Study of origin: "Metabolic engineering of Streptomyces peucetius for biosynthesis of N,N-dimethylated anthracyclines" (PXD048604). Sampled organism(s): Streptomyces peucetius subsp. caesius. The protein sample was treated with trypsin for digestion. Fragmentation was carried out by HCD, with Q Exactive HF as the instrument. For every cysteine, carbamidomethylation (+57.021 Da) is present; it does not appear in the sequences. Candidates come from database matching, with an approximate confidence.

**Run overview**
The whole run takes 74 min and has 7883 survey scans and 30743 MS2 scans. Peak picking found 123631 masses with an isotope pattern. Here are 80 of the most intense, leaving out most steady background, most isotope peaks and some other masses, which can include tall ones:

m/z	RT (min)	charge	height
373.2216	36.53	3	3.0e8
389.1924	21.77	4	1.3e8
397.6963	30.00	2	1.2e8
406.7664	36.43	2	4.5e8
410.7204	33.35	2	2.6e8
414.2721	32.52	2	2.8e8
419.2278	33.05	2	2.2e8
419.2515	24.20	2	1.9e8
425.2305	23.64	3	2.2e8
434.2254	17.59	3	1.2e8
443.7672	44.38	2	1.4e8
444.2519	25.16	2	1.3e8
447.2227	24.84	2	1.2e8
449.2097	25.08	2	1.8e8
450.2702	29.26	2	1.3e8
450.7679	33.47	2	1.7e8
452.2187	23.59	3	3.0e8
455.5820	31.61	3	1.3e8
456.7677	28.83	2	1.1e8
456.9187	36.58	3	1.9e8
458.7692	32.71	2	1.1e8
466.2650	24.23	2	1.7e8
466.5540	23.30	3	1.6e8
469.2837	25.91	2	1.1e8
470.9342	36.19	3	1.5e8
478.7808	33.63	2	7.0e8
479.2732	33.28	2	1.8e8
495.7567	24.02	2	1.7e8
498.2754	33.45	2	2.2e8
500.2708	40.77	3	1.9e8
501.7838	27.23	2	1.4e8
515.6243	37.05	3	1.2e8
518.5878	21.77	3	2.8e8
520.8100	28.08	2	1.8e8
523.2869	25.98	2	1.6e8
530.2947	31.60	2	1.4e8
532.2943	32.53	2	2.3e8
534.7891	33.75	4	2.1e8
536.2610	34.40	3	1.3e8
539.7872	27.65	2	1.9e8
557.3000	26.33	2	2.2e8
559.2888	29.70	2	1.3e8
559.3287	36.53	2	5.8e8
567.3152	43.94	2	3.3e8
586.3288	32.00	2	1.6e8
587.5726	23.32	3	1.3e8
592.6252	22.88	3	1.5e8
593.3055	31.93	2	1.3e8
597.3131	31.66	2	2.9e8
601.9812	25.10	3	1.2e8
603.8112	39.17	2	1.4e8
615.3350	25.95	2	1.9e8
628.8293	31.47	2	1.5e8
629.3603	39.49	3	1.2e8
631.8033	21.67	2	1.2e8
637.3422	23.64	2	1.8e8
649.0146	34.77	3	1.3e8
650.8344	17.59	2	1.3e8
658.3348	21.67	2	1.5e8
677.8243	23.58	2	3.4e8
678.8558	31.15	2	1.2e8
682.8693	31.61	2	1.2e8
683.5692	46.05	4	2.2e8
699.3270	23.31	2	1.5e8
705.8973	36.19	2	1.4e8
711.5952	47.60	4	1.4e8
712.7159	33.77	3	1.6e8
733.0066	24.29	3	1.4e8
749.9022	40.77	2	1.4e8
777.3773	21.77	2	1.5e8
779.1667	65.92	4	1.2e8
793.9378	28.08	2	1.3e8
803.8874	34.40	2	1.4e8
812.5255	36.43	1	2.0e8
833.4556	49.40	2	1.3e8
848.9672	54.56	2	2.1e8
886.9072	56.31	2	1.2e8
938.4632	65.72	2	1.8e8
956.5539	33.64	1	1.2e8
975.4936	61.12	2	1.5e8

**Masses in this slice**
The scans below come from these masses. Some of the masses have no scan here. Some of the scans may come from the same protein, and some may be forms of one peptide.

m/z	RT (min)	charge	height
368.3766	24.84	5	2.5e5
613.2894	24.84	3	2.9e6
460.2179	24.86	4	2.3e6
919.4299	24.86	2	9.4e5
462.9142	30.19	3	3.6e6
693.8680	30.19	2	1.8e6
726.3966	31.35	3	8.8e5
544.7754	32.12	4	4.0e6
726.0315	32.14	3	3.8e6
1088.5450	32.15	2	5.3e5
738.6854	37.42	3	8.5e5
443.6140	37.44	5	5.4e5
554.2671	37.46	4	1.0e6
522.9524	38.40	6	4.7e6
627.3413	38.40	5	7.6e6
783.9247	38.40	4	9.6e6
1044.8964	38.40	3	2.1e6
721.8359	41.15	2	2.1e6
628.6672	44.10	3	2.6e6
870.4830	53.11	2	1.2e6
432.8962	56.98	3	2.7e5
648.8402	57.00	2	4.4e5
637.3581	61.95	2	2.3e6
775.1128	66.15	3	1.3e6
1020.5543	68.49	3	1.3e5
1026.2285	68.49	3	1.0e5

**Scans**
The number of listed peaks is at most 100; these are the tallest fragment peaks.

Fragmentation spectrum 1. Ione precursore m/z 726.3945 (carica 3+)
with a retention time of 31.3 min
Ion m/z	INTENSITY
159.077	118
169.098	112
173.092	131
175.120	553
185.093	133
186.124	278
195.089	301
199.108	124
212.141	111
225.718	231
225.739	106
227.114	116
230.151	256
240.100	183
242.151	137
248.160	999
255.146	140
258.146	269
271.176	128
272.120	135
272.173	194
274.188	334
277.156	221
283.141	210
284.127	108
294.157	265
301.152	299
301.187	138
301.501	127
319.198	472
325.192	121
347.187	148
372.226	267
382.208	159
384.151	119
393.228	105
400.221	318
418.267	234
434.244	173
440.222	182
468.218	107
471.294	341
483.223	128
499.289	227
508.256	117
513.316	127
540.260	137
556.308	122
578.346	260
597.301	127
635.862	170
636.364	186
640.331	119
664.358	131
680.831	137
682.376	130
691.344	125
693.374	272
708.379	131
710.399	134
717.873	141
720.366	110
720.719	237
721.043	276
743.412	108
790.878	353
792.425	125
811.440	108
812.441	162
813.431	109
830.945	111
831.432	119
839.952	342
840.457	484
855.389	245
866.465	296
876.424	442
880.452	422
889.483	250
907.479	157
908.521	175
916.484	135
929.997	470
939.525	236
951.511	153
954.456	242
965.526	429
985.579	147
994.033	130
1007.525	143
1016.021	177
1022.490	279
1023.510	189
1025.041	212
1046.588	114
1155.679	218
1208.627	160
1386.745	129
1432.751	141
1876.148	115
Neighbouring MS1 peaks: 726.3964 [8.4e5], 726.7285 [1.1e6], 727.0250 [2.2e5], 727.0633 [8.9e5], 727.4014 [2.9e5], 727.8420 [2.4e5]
Fragment annotation: 248.160 -> y2 +TK | 319.198 -> y3 +A | 418.267 -> y4 +V | 985.579 -> y10 | 1155.679 -> y12 +GL | 578.346 -> y12++ | 635.862 -> y13++ +D | 811.440 -> y16++ +HVD | 839.952 -> y17++ +G | 889.483 -> y18++ +V | 1025.041 -> y21++ +GDV | 186.124 -> b2 +KG | 301.152 -> b3 +D | 400.221 -> b4 +V | 499.289 -> b5 +V | 556.308 -> b6 +G | 693.374 -> b7 +H | 347.187 -> b7++ | 792.425 -> b8 +V | 907.479 -> b9 +D | 1022.490 -> b10 +D | 540.260 -> b11++ +G | 880.452 -> b18++ | 929.997 -> b19++ +V | 965.526 -> b20++ +A | 1016.021 -> b21++ +T | 230.151 -> y2-H2O | 301.187 -> y3-H2O | 830.945 -> y17-H2O++ | 831.432 -> y17-NH3++ | 169.098 -> b2-NH3 | 283.141 -> b3-H2O | 284.127 -> b3-NH3 | 382.208 -> b4-H2O | 1007.525 -> b21-NH3++ | 372.226 -> a4 | 471.294 -> a5 | 720.719 -> p-NH3+++ | 173.092 -> int(AT) | 195.089 -> int(GH) | 199.108 -> int(TP) | 294.157 -> int(VGH) | 393.228 -> int(VVGH) | 636.364 -> y13++ isotope | 840.457 -> y17++ isotope
Plausible peptides:
* KGDVVGHVDDGLGGRTPVVATK: very high

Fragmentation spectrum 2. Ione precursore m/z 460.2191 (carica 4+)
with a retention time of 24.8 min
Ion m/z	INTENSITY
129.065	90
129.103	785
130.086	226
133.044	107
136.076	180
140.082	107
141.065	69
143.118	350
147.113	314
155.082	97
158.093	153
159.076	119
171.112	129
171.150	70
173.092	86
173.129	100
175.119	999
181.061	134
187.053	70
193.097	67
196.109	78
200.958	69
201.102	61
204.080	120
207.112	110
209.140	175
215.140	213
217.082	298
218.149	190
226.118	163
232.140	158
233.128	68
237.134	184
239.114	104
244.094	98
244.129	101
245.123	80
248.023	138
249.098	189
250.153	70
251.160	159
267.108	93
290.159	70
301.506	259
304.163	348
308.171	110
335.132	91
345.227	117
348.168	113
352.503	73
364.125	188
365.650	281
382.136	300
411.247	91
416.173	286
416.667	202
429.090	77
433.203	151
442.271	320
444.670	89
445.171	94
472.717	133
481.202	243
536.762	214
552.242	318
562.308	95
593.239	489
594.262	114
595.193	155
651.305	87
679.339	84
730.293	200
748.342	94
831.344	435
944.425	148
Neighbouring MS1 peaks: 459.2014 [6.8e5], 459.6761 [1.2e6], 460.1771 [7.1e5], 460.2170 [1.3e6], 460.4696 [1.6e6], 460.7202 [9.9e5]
Fragment annotation: 175.119 -> y1 +R | 304.163 -> y2 +E | 433.203 -> y3 +E | 593.239 -> y4 +C | 730.293 -> y5 +H | 365.650 -> y5++ | 831.344 -> y6 +T | 416.173 -> y6++ | 944.425 -> y7 +I | 472.717 -> y7++ | 536.762 -> y8++ +K | 679.339 -> y11++ +AVD | 382.136 -> b3 +DEH | 481.202 -> b4 +V | 552.242 -> b5 +A | 651.305 -> b6 +V | 158.093 -> y1-NH3 | 364.125 -> b3-H2O | 217.082 -> a2 | 143.118 -> int(VA-CO) | 171.112 -> int(VA) | 209.140 -> int(HV-CO) | 215.140 -> int(IT) | 237.134 -> int(HV) | 239.114 -> int(TH) | 244.129 -> int(DK) | 249.098 -> int(EH-H2O) | 267.108 -> int(EH) | 308.171 -> int(HVA) | 133.044 -> C(cam) immonium
Plausible peptides:
* DEHVAVDKITHCEER: very high

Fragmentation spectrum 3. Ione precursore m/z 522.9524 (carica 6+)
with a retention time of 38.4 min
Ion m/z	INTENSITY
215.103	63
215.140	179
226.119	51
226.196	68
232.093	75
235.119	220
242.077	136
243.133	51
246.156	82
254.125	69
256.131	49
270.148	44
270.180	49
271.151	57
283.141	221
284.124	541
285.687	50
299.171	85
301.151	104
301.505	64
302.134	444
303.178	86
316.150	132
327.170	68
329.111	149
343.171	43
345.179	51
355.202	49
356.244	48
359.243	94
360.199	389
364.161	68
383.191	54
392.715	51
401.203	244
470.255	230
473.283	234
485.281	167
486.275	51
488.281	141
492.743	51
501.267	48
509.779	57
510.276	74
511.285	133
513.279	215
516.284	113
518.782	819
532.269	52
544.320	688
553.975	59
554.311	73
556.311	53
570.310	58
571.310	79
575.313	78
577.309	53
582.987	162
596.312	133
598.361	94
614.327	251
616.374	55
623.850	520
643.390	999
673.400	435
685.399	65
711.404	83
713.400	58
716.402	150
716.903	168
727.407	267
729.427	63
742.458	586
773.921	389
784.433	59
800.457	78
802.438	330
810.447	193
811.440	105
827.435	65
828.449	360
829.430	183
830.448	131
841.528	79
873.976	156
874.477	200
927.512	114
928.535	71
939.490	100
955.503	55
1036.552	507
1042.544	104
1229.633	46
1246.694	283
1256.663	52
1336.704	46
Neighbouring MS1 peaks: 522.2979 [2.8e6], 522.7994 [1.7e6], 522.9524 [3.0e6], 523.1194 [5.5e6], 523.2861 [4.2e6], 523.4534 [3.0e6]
Fragment annotation: 246.156 -> y2 +AR | 359.243 -> y3 +L | 488.281 -> y4 +E | 616.374 -> y5 +K | 673.400 -> y6 +G | 802.438 -> y7 +E | 939.490 -> y8 +H | 470.255 -> y8++ | 1036.552 -> y9 +P | 518.782 -> y9++ | 575.313 -> y10++ +L | 1246.694 -> y11 +P | 623.850 -> y11++ | 716.402 -> y13++ +GK | 773.921 -> y14++ +D | 516.284 -> y14+++ | 830.448 -> y15++ +I | 553.975 -> y15+++ | 873.976 -> y16++ +S | 582.987 -> y16+++ | 215.140 -> b2 +TI | 485.281 -> b4 +NR | 598.361 -> b5 +L | 727.407 -> b6 +E | 828.449 -> b7 +T | 927.512 -> b8 +V | 1042.544 -> b9 +D | 784.433 -> y7-H2O | 392.715 -> y7-H2O++ | 509.779 -> y9-H2O++ | 510.276 -> y9-NH3++ | 355.202 -> b6-H2O++ | 810.447 -> b7-H2O | 811.440 -> b7-NH3 | 800.457 -> a7 | 215.103 -> int(VD) | 232.093 -> int(SGS) | 235.119 -> int(PH) | 243.133 -> int(LE) | 271.151 -> int(NR) | 284.124 -> int(VDS-H2O) | 301.151 -> int(DGK) | 302.134 -> int(VDS) | 316.150 -> int(TVD) | 364.161 -> int(PHE) | 513.279 -> int(NRLE) | 554.311 -> y15+++ isotope | 716.903 -> y13++ isotope | 874.477 -> y16++ isotope
Plausible peptides:
* TINRLETVDSGSISIDGKPLPHEGKELAR: very high

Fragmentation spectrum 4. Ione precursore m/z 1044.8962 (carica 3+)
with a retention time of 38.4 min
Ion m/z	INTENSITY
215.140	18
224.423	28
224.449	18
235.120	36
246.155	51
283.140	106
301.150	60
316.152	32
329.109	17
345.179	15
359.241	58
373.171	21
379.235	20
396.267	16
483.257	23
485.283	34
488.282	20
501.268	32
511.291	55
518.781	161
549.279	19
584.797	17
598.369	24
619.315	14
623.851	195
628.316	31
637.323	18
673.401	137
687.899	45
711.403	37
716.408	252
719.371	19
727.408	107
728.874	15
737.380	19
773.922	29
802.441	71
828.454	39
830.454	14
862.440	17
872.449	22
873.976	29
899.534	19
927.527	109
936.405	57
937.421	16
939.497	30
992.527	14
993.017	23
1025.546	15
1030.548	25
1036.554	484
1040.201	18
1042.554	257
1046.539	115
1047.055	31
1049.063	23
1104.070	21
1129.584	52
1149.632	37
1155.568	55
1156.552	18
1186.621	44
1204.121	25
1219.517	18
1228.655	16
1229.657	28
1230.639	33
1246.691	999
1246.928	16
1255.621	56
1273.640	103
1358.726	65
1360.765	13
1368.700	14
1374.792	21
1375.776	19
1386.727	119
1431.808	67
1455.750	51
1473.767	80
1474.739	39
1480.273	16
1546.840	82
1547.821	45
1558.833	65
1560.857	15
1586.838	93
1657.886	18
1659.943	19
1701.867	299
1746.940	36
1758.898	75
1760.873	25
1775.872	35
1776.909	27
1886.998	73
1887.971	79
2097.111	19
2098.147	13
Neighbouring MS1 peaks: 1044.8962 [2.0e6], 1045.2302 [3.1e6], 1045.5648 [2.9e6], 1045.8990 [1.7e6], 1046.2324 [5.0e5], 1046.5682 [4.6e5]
Same neutral mass as scan 3, in a different charge state and at about the same time. Shared peaks include that scan's y9, y9++, y11, y11++, y13++, y14++, y15++ and y16++.
Fragment annotation: 246.155 -> y2 +AR | 359.241 -> y3 +L | 488.282 -> y4 +E | 673.401 -> y6 +GK | 802.441 -> y7 +E | 939.497 -> y8 +H | 1036.554 -> y9 +P | 518.781 -> y9++ | 1149.632 -> y10 +L | 1246.691 -> y11 +P | 623.851 -> y11++ | 1374.792 -> y12 +K | 687.899 -> y12++ | 1431.808 -> y13 +G | 716.408 -> y13++ | 1546.840 -> y14 +D | 773.922 -> y14++ | 830.454 -> y15++ +I | 1746.940 -> y16 +S | 873.976 -> y16++ | 215.140 -> b2 +TI | 485.283 -> b4 +NR | 598.369 -> b5 +L | 727.408 -> b6 +E | 828.454 -> b7 +T | 927.527 -> b8 +V | 1042.554 -> b9 +D | 1129.584 -> b10 +S | 1186.621 -> b11 +G | 1273.640 -> b12 +S | 637.323 -> b12++ | 1386.727 -> b13 +I | 1473.767 -> b14 +S | 737.380 -> b14++ | 1586.838 -> b15 +I | 1701.867 -> b16 +D | 1758.898 -> b17 +G | 1886.998 -> b18 +K | 992.527 -> b19++ +P | 2097.111 -> b20 +L | 1049.063 -> b20++ | 1230.639 -> b23++ +PHE | 1229.657 -> y11-NH3 | 584.797 -> b11-H2O++ | 1255.621 -> b12-H2O | 628.316 -> b12-H2O++ | 1368.700 -> b13-H2O | 1455.750 -> b14-H2O | 728.874 -> b14-NH3++ | 899.534 -> a8 | 1358.726 -> a13 | 235.120 -> int(PH) | 301.150 -> int(DGK) | 316.152 -> int(TVD) | 345.179 -> int(SGSI) | 373.171 -> int(SIDG) | 549.279 -> int(PHEGK)
Plausible peptides:
* TINRLETVDSGSISIDGKPLPHEGKELAR: very high

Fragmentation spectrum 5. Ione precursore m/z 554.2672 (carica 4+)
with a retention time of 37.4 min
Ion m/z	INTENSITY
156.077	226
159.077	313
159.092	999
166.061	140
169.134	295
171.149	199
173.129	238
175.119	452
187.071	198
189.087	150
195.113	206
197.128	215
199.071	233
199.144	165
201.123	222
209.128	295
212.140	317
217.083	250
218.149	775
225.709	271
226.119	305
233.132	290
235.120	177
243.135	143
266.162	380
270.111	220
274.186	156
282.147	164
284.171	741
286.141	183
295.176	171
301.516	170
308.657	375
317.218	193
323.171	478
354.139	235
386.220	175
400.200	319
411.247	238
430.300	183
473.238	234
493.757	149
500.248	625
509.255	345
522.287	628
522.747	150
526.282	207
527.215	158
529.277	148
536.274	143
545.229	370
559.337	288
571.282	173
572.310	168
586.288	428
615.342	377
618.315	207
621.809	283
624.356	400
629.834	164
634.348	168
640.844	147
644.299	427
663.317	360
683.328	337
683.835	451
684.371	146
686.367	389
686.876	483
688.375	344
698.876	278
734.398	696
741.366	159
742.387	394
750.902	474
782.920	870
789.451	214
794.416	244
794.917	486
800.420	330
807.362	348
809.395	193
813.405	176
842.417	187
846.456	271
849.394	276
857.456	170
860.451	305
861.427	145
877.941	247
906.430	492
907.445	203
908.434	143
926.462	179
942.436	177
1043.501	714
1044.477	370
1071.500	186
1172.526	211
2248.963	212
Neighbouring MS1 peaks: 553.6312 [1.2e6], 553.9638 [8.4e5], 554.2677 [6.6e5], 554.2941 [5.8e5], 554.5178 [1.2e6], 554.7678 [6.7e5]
Fragment annotation: 284.171 -> y2 +HK | 500.248 -> y4 +TD | 663.317 -> y5 +Y | 849.394 -> y6 +W | 586.288 -> y9++ +PPQ | 545.229 -> b5 | 644.299 -> b6 +V | 807.362 -> b7 +Y | 906.430 -> b8 +V | 1043.501 -> b9 +H | 683.328 -> b12++ +PPQ | 908.434 -> b15++ +WYT | 266.162 -> y2-H2O | 156.077 -> b3-H2O++ | 527.215 -> b5-H2O | 323.171 -> int(PPQ) | 354.139 -> int(TDH) | 400.200 -> int(YVH) | 509.255 -> int(PPQW) | 159.092 -> W immonium | 683.835 -> b12++ isotope
Plausible peptides:
* DGRDTVYVHPPQWYTDHK: very high

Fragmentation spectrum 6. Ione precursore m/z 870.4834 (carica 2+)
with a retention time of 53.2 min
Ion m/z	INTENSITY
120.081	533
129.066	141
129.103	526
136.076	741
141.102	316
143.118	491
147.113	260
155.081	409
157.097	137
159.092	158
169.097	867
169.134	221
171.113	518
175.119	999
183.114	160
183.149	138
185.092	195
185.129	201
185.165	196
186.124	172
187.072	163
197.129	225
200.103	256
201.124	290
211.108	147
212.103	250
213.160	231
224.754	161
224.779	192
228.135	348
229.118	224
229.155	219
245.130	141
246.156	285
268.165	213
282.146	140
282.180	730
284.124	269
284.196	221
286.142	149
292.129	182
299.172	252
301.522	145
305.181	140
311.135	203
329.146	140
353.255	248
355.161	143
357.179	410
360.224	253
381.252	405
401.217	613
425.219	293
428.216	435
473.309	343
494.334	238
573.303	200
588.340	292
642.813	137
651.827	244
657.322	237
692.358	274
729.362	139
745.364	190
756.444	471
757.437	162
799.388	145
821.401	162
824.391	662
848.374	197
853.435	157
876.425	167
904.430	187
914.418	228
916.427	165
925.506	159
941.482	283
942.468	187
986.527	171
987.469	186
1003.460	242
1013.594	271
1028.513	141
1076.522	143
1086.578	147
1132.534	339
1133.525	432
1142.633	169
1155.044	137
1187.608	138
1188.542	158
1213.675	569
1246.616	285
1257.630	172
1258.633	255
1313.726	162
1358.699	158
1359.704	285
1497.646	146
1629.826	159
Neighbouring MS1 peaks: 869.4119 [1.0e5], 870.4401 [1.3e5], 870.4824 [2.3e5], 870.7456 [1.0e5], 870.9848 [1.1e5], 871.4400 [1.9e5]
Fragment annotation: 147.113 -> y1 +K | 360.224 -> y4 +GGV | 473.309 -> y5 +I | 588.340 -> y6 +D | 1013.594 -> y11 | 1142.633 -> y12 +E | 1213.675 -> y13 +A | 229.118 -> b2 +VE | 357.179 -> b3 +Q | 428.216 -> b4 +A | 129.103 -> y1-H2O | 229.155 -> y2-NH3 | 211.108 -> b2-H2O | 201.124 -> a2
Plausible peptides:
* VEQAVAEGAAIIDIGGVK: high

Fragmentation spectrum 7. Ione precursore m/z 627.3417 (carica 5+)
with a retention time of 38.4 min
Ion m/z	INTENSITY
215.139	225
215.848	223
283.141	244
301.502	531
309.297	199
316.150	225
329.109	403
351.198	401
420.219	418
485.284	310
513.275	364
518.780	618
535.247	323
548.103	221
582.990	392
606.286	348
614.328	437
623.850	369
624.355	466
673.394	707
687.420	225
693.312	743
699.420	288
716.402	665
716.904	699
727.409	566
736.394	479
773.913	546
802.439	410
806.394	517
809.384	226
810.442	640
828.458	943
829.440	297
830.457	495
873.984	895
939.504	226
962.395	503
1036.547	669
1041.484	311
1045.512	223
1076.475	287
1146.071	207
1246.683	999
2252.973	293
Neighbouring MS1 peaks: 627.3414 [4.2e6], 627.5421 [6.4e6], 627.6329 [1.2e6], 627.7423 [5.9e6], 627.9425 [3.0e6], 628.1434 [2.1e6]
Same neutral mass as scan 3, in a different charge state and at about the same time. The peaks in common include that scan's y9++, y11, y11++, y13++, y14++, y15++, y16++ and y16+++.
Fragment annotation: 673.394 -> y6 | 802.439 -> y7 +E | 939.504 -> y8 +H | 1036.547 -> y9 +P | 518.780 -> y9++ | 1246.683 -> y11 +PL | 623.850 -> y11++ | 716.402 -> y13++ +GK | 773.913 -> y14++ +D | 830.457 -> y15++ +I | 873.984 -> y16++ +S | 582.990 -> y16+++ | 215.139 -> b2 +TI | 485.284 -> b4 +NR | 727.409 -> b6 +LE | 828.458 -> b7 +T | 810.442 -> b7-H2O | 513.275 -> b9-NH3++ | 316.150 -> int(TVD) | 624.355 -> y11++ isotope | 716.904 -> y13++ isotope
Plausible peptides:
* TINRLETVDSGSISIDGKPLPHEGKELAR: high

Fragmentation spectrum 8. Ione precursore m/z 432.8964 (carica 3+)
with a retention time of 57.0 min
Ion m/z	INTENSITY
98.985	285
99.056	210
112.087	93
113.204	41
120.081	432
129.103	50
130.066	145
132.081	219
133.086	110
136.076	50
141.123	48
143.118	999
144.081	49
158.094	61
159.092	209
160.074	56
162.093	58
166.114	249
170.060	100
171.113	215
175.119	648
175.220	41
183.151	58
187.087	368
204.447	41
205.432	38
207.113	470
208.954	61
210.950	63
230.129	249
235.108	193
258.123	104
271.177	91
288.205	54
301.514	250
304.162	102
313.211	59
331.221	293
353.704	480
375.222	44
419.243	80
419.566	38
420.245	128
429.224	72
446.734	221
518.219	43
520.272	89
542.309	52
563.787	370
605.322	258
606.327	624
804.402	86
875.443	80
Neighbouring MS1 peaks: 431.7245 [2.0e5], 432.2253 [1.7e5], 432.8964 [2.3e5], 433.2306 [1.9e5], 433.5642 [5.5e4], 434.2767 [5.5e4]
Fragment annotation: 175.119 -> y1 +R | 331.221 -> y2 +R | 166.114 -> y2++ | 353.704 -> y5++ +FLD | 446.734 -> y7++ +AD | 520.272 -> y8++ +F | 563.787 -> y9++ +S | 171.113 -> b2 +GL | 158.094 -> y1-NH3 | 313.211 -> y2-H2O | 429.224 -> y3-NH3 | 542.309 -> y4-NH3 | 804.402 -> y6-NH3 | 875.443 -> y7-NH3 | 143.118 -> a2 | 207.113 -> int(SF-CO) | 235.108 -> int(SF) | 112.087 -> R-NH3 immonium | 120.081 -> F immonium
Plausible peptides:
* GLSFADFLDRR: very high

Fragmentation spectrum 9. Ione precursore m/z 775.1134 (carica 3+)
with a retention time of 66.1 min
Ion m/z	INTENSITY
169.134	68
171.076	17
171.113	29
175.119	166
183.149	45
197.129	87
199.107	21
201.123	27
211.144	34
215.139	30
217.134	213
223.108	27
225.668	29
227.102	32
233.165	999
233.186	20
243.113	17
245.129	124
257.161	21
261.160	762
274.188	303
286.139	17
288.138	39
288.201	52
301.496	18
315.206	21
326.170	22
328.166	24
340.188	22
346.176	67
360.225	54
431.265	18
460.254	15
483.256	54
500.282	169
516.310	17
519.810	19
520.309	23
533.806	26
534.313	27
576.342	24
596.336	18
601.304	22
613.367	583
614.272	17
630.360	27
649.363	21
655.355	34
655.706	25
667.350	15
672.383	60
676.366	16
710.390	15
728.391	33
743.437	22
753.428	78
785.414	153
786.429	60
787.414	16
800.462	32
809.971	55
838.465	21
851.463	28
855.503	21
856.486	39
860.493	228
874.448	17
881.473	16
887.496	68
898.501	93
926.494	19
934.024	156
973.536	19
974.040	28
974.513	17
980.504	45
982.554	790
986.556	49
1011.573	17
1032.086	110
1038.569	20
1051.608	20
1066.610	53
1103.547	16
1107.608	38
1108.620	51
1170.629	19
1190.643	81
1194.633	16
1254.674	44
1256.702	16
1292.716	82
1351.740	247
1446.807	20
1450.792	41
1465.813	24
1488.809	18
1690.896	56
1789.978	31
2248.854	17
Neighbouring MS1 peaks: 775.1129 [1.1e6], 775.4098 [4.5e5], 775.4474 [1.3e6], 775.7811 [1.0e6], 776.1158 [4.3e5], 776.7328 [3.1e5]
Fragment annotation: 175.119 -> y1 +R | 274.188 -> y2 +V | 500.282 -> y4 +PE | 613.367 -> y5 +L | 728.391 -> y6 +D | 785.414 -> y7 +G | 898.501 -> y8 +L | 1011.573 -> y9 +L | 1292.716 -> y12 +PSP | 753.428 -> y14++ +GR | 809.971 -> y15++ +L | 860.493 -> y16++ +T | 934.024 -> y17++ +F | 982.554 -> y18++ +P | 1032.086 -> y19++ +V | 261.160 -> b2 +FI | 360.225 -> b3 +V | 516.310 -> b9++ | 257.161 -> y2-NH3 | 483.256 -> y4-NH3 | 596.336 -> y5-NH3 | 710.390 -> y6-H2O | 881.473 -> y8-NH3 | 1488.809 -> y14-NH3 | 973.536 -> y18-H2O++ | 974.040 -> y18-NH3++ | 800.462 -> b7-H2O | 1066.610 -> b20-NH3++ | 233.165 -> a2 | 169.134 -> int(VP-CO) | 171.113 -> int(LG) | 183.149 -> int(PL-CO) | 197.129 -> int(VP) | 199.107 -> int(PE-CO) | 211.144 -> int(PL) | 215.139 -> int(TL) | 217.134 -> int(PF-CO) | 227.102 -> int(PE) | 245.129 -> int(PF) | 286.139 -> int(LGD) | 326.170 -> int(DLP) | 328.166 -> int(PFT-H2O) | 340.188 -> int(LPE) | 346.176 -> int(PFT) | 672.383 -> int(PFTLGR)
Plausible peptides:
* FIVPFTLGRPSPLLGDLPEVR: very high

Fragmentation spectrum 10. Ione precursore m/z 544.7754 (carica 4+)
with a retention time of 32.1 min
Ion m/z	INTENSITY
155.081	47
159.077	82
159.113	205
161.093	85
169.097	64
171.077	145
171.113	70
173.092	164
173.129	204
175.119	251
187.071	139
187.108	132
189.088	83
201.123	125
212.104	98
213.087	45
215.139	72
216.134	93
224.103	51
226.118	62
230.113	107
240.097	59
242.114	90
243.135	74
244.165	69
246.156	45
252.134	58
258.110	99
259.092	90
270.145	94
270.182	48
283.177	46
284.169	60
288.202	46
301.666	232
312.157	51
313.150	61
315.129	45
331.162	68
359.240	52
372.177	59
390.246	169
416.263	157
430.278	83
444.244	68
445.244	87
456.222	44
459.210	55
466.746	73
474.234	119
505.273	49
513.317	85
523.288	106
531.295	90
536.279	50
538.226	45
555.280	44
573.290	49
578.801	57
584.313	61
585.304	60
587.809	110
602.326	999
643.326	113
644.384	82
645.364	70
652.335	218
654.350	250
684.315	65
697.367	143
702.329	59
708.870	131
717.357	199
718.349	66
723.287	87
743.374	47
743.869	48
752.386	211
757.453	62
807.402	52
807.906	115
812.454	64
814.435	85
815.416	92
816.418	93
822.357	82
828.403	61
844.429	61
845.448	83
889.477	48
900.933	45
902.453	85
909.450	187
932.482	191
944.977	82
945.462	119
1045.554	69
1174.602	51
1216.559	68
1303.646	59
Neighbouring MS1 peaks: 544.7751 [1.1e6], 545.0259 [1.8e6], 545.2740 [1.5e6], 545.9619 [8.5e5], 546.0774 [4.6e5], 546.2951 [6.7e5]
Fragment annotation: 390.246 -> y3 +RSK | 505.273 -> y4 +D | 169.097 -> y4+++ | 602.326 -> y5 +P | 301.666 -> y5++ | 717.357 -> y6 +D | 845.448 -> y7 +K | 932.482 -> y8 +S | 466.746 -> y8++ | 1045.554 -> y9 +L | 523.288 -> y9++ | 1174.602 -> y10 +E | 587.809 -> y10++ | 1303.646 -> y11 +E | 652.335 -> y11++ | 708.870 -> y12++ +L | 752.386 -> y13++ +S | 816.418 -> y14++ +Q | 909.450 -> y16++ +GE | 944.977 -> y17++ +A | 187.108 -> b2 +VS | 216.134 -> y2-H2O | 584.313 -> y5-H2O | 585.304 -> y5-NH3 | 578.801 -> y10-H2O++ | 643.326 -> y11-H2O++ | 743.374 -> y13-H2O++ | 743.869 -> y13-NH3++ | 807.402 -> y14-H2O++ | 807.906 -> y14-NH3++ | 900.933 -> y16-NH3++ | 270.145 -> b3-H2O | 159.113 -> a2 | 155.081 -> int(TA-H2O) | 159.077 -> int(GE-CO) | 161.093 -> int(ST-CO) | 171.077 -> int(ST-H2O) | 173.092 -> int(TA) | 173.129 -> int(SL-CO) | 187.071 -> int(GE) | 189.088 -> int(ST) | 201.123 -> int(SL) | 212.104 -> int(TAG-H2O) | 213.087 -> int(DP) | 215.139 -> int(LE-CO) | 230.113 -> int(TAG) | 240.097 -> int(EQ-H2O) | 243.135 -> int(LE) | 258.110 -> int(EQ) | 259.092 -> int(EE) | 313.150 -> int(SKD-H2O) | 315.129 -> int(GEQ) | 331.162 -> int(SKD) | 372.177 -> int(LEE) | 444.244 -> int(LSKD) | 456.222 -> int(PDRS) | 459.210 -> int(SLEE)
Plausible peptides:
* VSTAGEQSLEELSKDPDRSK: very high

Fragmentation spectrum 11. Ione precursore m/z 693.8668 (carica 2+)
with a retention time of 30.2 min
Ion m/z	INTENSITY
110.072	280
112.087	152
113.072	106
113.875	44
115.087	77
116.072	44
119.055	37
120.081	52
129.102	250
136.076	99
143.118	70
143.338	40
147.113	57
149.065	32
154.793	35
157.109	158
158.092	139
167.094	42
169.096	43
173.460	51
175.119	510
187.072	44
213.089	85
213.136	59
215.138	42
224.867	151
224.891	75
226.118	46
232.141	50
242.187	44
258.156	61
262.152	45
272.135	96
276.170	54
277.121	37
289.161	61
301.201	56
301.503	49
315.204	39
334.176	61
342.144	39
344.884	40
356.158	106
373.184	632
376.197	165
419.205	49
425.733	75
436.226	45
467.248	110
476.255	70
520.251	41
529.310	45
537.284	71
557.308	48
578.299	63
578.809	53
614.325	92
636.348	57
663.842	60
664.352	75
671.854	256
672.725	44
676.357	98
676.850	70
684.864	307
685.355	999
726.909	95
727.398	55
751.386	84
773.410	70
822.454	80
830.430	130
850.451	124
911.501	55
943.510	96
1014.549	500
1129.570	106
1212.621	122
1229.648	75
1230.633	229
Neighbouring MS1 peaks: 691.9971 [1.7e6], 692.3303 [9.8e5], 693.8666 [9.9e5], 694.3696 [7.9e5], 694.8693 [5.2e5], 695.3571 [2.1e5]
Fragment annotation: 175.119 -> y1 +R | 232.141 -> y2 +G | 289.161 -> y3 +G | 436.226 -> y4 +F | 537.284 -> y5 +T | 636.348 -> y6 +V | 773.410 -> y7 +H | 830.430 -> y8 +G | 943.510 -> y9 +L | 1014.549 -> y10 +A | 1129.570 -> y11 +D | 1230.633 -> y12 +T | 258.156 -> b2 +RT | 373.184 -> b3 +D | 557.308 -> b5 +AL | 614.325 -> b6 +G | 751.386 -> b7 +H | 376.197 -> b7++ | 850.451 -> b8 +V | 425.733 -> b8++ | 476.255 -> b9++ +T | 578.299 -> b11++ +FG | 1212.621 -> b12 +G | 157.109 -> y1-H2O | 158.092 -> y1-NH3 | 272.135 -> y3-NH3 | 419.205 -> y4-NH3 | 520.251 -> y5-NH3 | 356.158 -> b3-NH3 | 467.248 -> b9-H2O++ | 529.310 -> a5 | 822.454 -> a8 | 684.864 -> p-H2O++ | 685.355 -> p-NH3++ | 187.072 -> int(DA) | 110.072 -> H immonium | 112.087 -> R-NH3 immonium | 120.081 -> F immonium
Plausible peptides:
* RTDALGHVTFGGR: very high

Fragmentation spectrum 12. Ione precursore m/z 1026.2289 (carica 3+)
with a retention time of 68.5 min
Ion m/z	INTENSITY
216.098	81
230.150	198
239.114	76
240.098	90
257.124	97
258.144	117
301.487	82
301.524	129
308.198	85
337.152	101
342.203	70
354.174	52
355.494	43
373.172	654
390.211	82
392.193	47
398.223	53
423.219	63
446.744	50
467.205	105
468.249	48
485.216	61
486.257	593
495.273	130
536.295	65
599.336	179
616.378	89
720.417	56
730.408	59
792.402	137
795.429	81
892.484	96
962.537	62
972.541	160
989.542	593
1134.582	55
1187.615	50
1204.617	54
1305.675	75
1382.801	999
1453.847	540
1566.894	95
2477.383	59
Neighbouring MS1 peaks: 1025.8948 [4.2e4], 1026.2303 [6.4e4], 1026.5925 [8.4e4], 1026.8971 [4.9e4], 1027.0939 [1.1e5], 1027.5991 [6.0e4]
Fragment annotation: 795.429 -> y7 | 398.223 -> y7++ | 892.484 -> y8 +P | 446.744 -> y8++ | 989.542 -> y9 +P | 495.273 -> y9++ | 1204.617 -> y11 +NT | 1305.675 -> y12 +T | 257.124 -> b2 +QQ | 354.174 -> b3 +P | 485.216 -> b4 +M | 792.402 -> b7 +PPL | 1187.615 -> y11-NH3 | 239.114 -> b2-H2O | 240.098 -> b2-NH3 | 337.152 -> b3-NH3 | 467.205 -> b4-H2O | 308.198 -> int(PPL) | 342.203 -> int(LDL)
Plausible peptides:
* QQPMPPLPP(ox)LDLLAELTNTPPPPETPVR isolated at M+2: low
* QQPMPPLP(ox)PLDLLAELTNTPPPPETPVR isolated at M+2: low

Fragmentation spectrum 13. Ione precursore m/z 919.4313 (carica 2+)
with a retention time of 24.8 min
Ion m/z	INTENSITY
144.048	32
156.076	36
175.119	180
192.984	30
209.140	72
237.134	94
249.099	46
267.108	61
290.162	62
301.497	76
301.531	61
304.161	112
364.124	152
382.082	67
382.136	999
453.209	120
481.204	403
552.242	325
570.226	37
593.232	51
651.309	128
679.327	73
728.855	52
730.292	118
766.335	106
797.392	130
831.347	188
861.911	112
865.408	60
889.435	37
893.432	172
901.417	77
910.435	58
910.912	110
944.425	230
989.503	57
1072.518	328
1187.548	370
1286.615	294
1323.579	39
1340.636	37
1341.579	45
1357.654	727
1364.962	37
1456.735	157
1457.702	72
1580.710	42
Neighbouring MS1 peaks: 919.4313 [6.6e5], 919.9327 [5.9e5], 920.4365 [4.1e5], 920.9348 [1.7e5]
The same neutral mass as scan 2, at another charge and at about the same time. Recurring here: scan 2's b6, y1, y2, y4, y5, y6, y7 and y11++.
Fragment annotation: 175.119 -> y1 +R | 304.161 -> y2 +E | 593.232 -> y4 +CE | 730.292 -> y5 +H | 831.347 -> y6 +T | 944.425 -> y7 +I | 1072.518 -> y8 +K | 1187.548 -> y9 +D | 1286.615 -> y10 +V | 1357.654 -> y11 +A | 679.327 -> y11++ | 1456.735 -> y12 +V | 728.855 -> y12++ | 797.392 -> y13++ +H | 861.911 -> y14++ +E | 382.136 -> b3 +DEH | 481.204 -> b4 +V | 552.242 -> b5 +A | 651.309 -> b6 +V | 766.335 -> b7 +D | 1340.636 -> y11-NH3 | 364.124 -> b3-H2O | 989.503 -> b9-H2O | 453.209 -> a4 | 910.912 -> p-NH3++ | 209.140 -> int(HV-CO) | 237.134 -> int(HV) | 249.099 -> int(EH-H2O) | 267.108 -> int(EH)
Plausible peptides:
* DEHVAVDKITHCEER: very high

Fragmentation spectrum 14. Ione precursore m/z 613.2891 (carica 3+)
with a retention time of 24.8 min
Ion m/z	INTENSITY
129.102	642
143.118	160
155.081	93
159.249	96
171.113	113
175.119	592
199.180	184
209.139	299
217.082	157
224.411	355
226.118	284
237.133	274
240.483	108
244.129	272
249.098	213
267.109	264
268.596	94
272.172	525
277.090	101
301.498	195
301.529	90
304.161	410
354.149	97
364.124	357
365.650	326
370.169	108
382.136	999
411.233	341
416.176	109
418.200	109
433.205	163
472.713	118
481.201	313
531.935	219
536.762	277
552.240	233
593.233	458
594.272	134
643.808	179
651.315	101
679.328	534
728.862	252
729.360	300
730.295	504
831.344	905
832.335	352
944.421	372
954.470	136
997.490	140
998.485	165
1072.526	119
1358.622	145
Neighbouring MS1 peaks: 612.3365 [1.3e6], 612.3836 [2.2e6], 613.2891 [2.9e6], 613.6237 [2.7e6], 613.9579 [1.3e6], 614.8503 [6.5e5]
The same neutral mass as scan 2, in a different charge state and at about the same time. Shared peaks include scan 2's y5, y5++, y6, y6++, y7, y7++, y8++ and y11++.
Fragment annotation: 175.119 -> y1 +R | 304.161 -> y2 +E | 433.205 -> y3 +E | 593.233 -> y4 +C | 730.295 -> y5 +H | 365.650 -> y5++ | 831.344 -> y6 +T | 416.176 -> y6++ | 944.421 -> y7 +I | 472.713 -> y7++ | 1072.526 -> y8 +K | 536.762 -> y8++ | 594.272 -> y9++ +D | 643.808 -> y10++ +V | 679.328 -> y11++ +A | 728.862 -> y12++ +V | 531.935 -> y13+++ +H | 382.136 -> b3 +DEH | 481.201 -> b4 +V | 552.240 -> b5 +A | 651.315 -> b6 +V | 364.124 -> b3-H2O | 217.082 -> a2 | 143.118 -> int(VA-CO) | 171.113 -> int(VA) | 209.139 -> int(HV-CO) | 237.133 -> int(HV) | 244.129 -> int(DK) | 249.098 -> int(EH-H2O) | 267.109 -> int(EH) | 729.360 -> y12++ isotope
Plausible peptides:
* DEHVAVDKITHCEER: very high

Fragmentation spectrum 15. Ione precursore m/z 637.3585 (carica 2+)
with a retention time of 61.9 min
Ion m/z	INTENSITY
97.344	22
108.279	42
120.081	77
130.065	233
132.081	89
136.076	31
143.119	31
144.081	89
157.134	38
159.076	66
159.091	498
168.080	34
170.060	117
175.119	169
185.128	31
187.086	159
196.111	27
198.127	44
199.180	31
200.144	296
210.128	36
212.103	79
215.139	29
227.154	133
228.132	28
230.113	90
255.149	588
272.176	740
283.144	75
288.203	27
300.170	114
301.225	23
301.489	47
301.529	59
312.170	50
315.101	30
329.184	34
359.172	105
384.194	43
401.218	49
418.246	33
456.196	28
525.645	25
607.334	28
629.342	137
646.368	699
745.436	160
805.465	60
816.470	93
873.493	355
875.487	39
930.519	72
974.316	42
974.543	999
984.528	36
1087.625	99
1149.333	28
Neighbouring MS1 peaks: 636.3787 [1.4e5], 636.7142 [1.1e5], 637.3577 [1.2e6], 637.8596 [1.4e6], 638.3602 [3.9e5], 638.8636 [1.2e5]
Fragment annotation: 175.119 -> y1 +R | 288.203 -> y2 +L | 646.368 -> y5 +PNF | 745.436 -> y6 +V | 816.470 -> y7 +A | 873.493 -> y8 +G | 974.543 -> y9 +T | 1087.625 -> y10 +L | 300.170 -> b2 +WL | 401.218 -> b3 +T | 418.246 -> y3-NH3 | 629.342 -> y5-NH3 | 272.176 -> a2 | 159.076 -> int(TG) | 212.103 -> int(PN) | 215.139 -> int(LT) | 228.132 -> int(GAV) | 230.113 -> int(TGA) | 329.184 -> int(TGAV) | 359.172 -> int(PNF) | 120.081 -> F immonium | 159.091 -> W immonium
Plausible peptides:
* WLTGAVPNFLR: very high

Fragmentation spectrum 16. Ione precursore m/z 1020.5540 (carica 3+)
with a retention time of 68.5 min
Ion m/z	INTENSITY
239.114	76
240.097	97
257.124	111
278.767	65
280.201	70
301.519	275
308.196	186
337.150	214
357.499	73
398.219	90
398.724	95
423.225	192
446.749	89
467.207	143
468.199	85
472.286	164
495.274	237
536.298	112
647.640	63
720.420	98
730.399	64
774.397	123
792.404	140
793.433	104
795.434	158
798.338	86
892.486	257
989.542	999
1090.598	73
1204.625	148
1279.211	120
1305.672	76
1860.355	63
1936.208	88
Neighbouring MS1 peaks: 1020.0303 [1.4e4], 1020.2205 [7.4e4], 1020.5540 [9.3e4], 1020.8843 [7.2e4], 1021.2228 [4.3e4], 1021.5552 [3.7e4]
Fragment annotation: 472.286 -> y4 | 795.434 -> y7 +PPE | 398.219 -> y7++ | 892.486 -> y8 +P | 446.749 -> y8++ | 989.542 -> y9 +P | 495.274 -> y9++ | 1090.598 -> y10 +T | 1204.625 -> y11 +N | 1305.672 -> y12 +T | 774.397 -> y14++ +EL | 257.124 -> b2 +QQ | 792.404 -> b7 | 1279.211 -> y24-NH3++ | 239.114 -> b2-H2O | 240.097 -> b2-NH3 | 337.150 -> b3-NH3 | 467.207 -> b4-H2O | 308.196 -> int(PPL) | 423.225 -> int(PPLD) | 398.724 -> y7++ isotope
Plausible peptides:
* QQPMPPLPPLDLLAELTNTPPPPETPVR isolated at M+1: high

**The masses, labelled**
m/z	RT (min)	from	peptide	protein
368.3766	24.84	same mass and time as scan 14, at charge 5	DEHVAVDKITHCEER	-
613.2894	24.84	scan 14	DEHVAVDKITHCEER	-
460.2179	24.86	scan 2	DEHVAVDKITHCEER	-
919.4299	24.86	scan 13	DEHVAVDKITHCEER	-
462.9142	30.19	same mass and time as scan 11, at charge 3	RTDALGHVTFGGR	-
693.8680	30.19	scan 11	RTDALGHVTFGGR	-
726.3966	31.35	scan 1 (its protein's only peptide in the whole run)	KGDVVGHVDDGLGGRTPVVATK	D-alanyl-D-alanine carboxypeptidase (A0ABY6I9R8) (rests on one peptide)
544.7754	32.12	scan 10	VSTAGEQSLEELSKDPDRSK	-
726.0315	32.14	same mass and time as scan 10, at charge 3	VSTAGEQSLEELSKDPDRSK	-
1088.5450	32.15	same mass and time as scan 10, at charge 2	VSTAGEQSLEELSKDPDRSK	-
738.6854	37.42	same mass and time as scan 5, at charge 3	DGRDTVYVHPPQWYTDHK	-
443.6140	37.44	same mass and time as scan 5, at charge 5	DGRDTVYVHPPQWYTDHK	-
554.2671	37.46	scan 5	DGRDTVYVHPPQWYTDHK	-
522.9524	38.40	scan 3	TINRLETVDSGSISIDGKPLPHEGKELAR	-
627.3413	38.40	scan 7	TINRLETVDSGSISIDGKPLPHEGKELAR	-
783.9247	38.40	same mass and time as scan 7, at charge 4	TINRLETVDSGSISIDGKPLPHEGKELAR	-
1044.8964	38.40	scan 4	TINRLETVDSGSISIDGKPLPHEGKELAR	-
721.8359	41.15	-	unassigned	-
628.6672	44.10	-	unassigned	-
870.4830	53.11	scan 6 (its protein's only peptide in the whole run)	VEQAVAEGAAIIDIGGVK	folP (rests on one peptide)
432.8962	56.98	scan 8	GLSFADFLDRR	NUDIX domain-containing protein (A0ABY6I956)
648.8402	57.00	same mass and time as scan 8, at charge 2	GLSFADFLDRR	NUDIX domain-containing protein (A0ABY6I956)
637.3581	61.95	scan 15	WLTGAVPNFLR	-
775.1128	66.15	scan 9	FIVPFTLGRPSPLLGDLPEVR	-
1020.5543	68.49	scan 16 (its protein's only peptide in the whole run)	QQPMPPLPPLDLLAELTNTPPPPETPVR isolated at M+1	D-alanyl-D-alanine carboxypeptidase (A0ABY6I9R8) (rests on one peptide)
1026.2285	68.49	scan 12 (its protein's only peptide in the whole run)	QQPMPPLPP(ox)LDLLAELTNTPPPPETPVR isolated at M+2 (site uncertain)	D-alanyl-D-alanine carboxypeptidase (A0ABY6I9R8) (rests on one peptide)

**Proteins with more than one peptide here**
- Scans 1, 12 and 16: 2 peptides of D-alanyl-D-alanine carboxypeptidase (OGH68_15375, A0ABY6I9R8). These scans cover residues 372-399 and 716-737 of its 805 residues.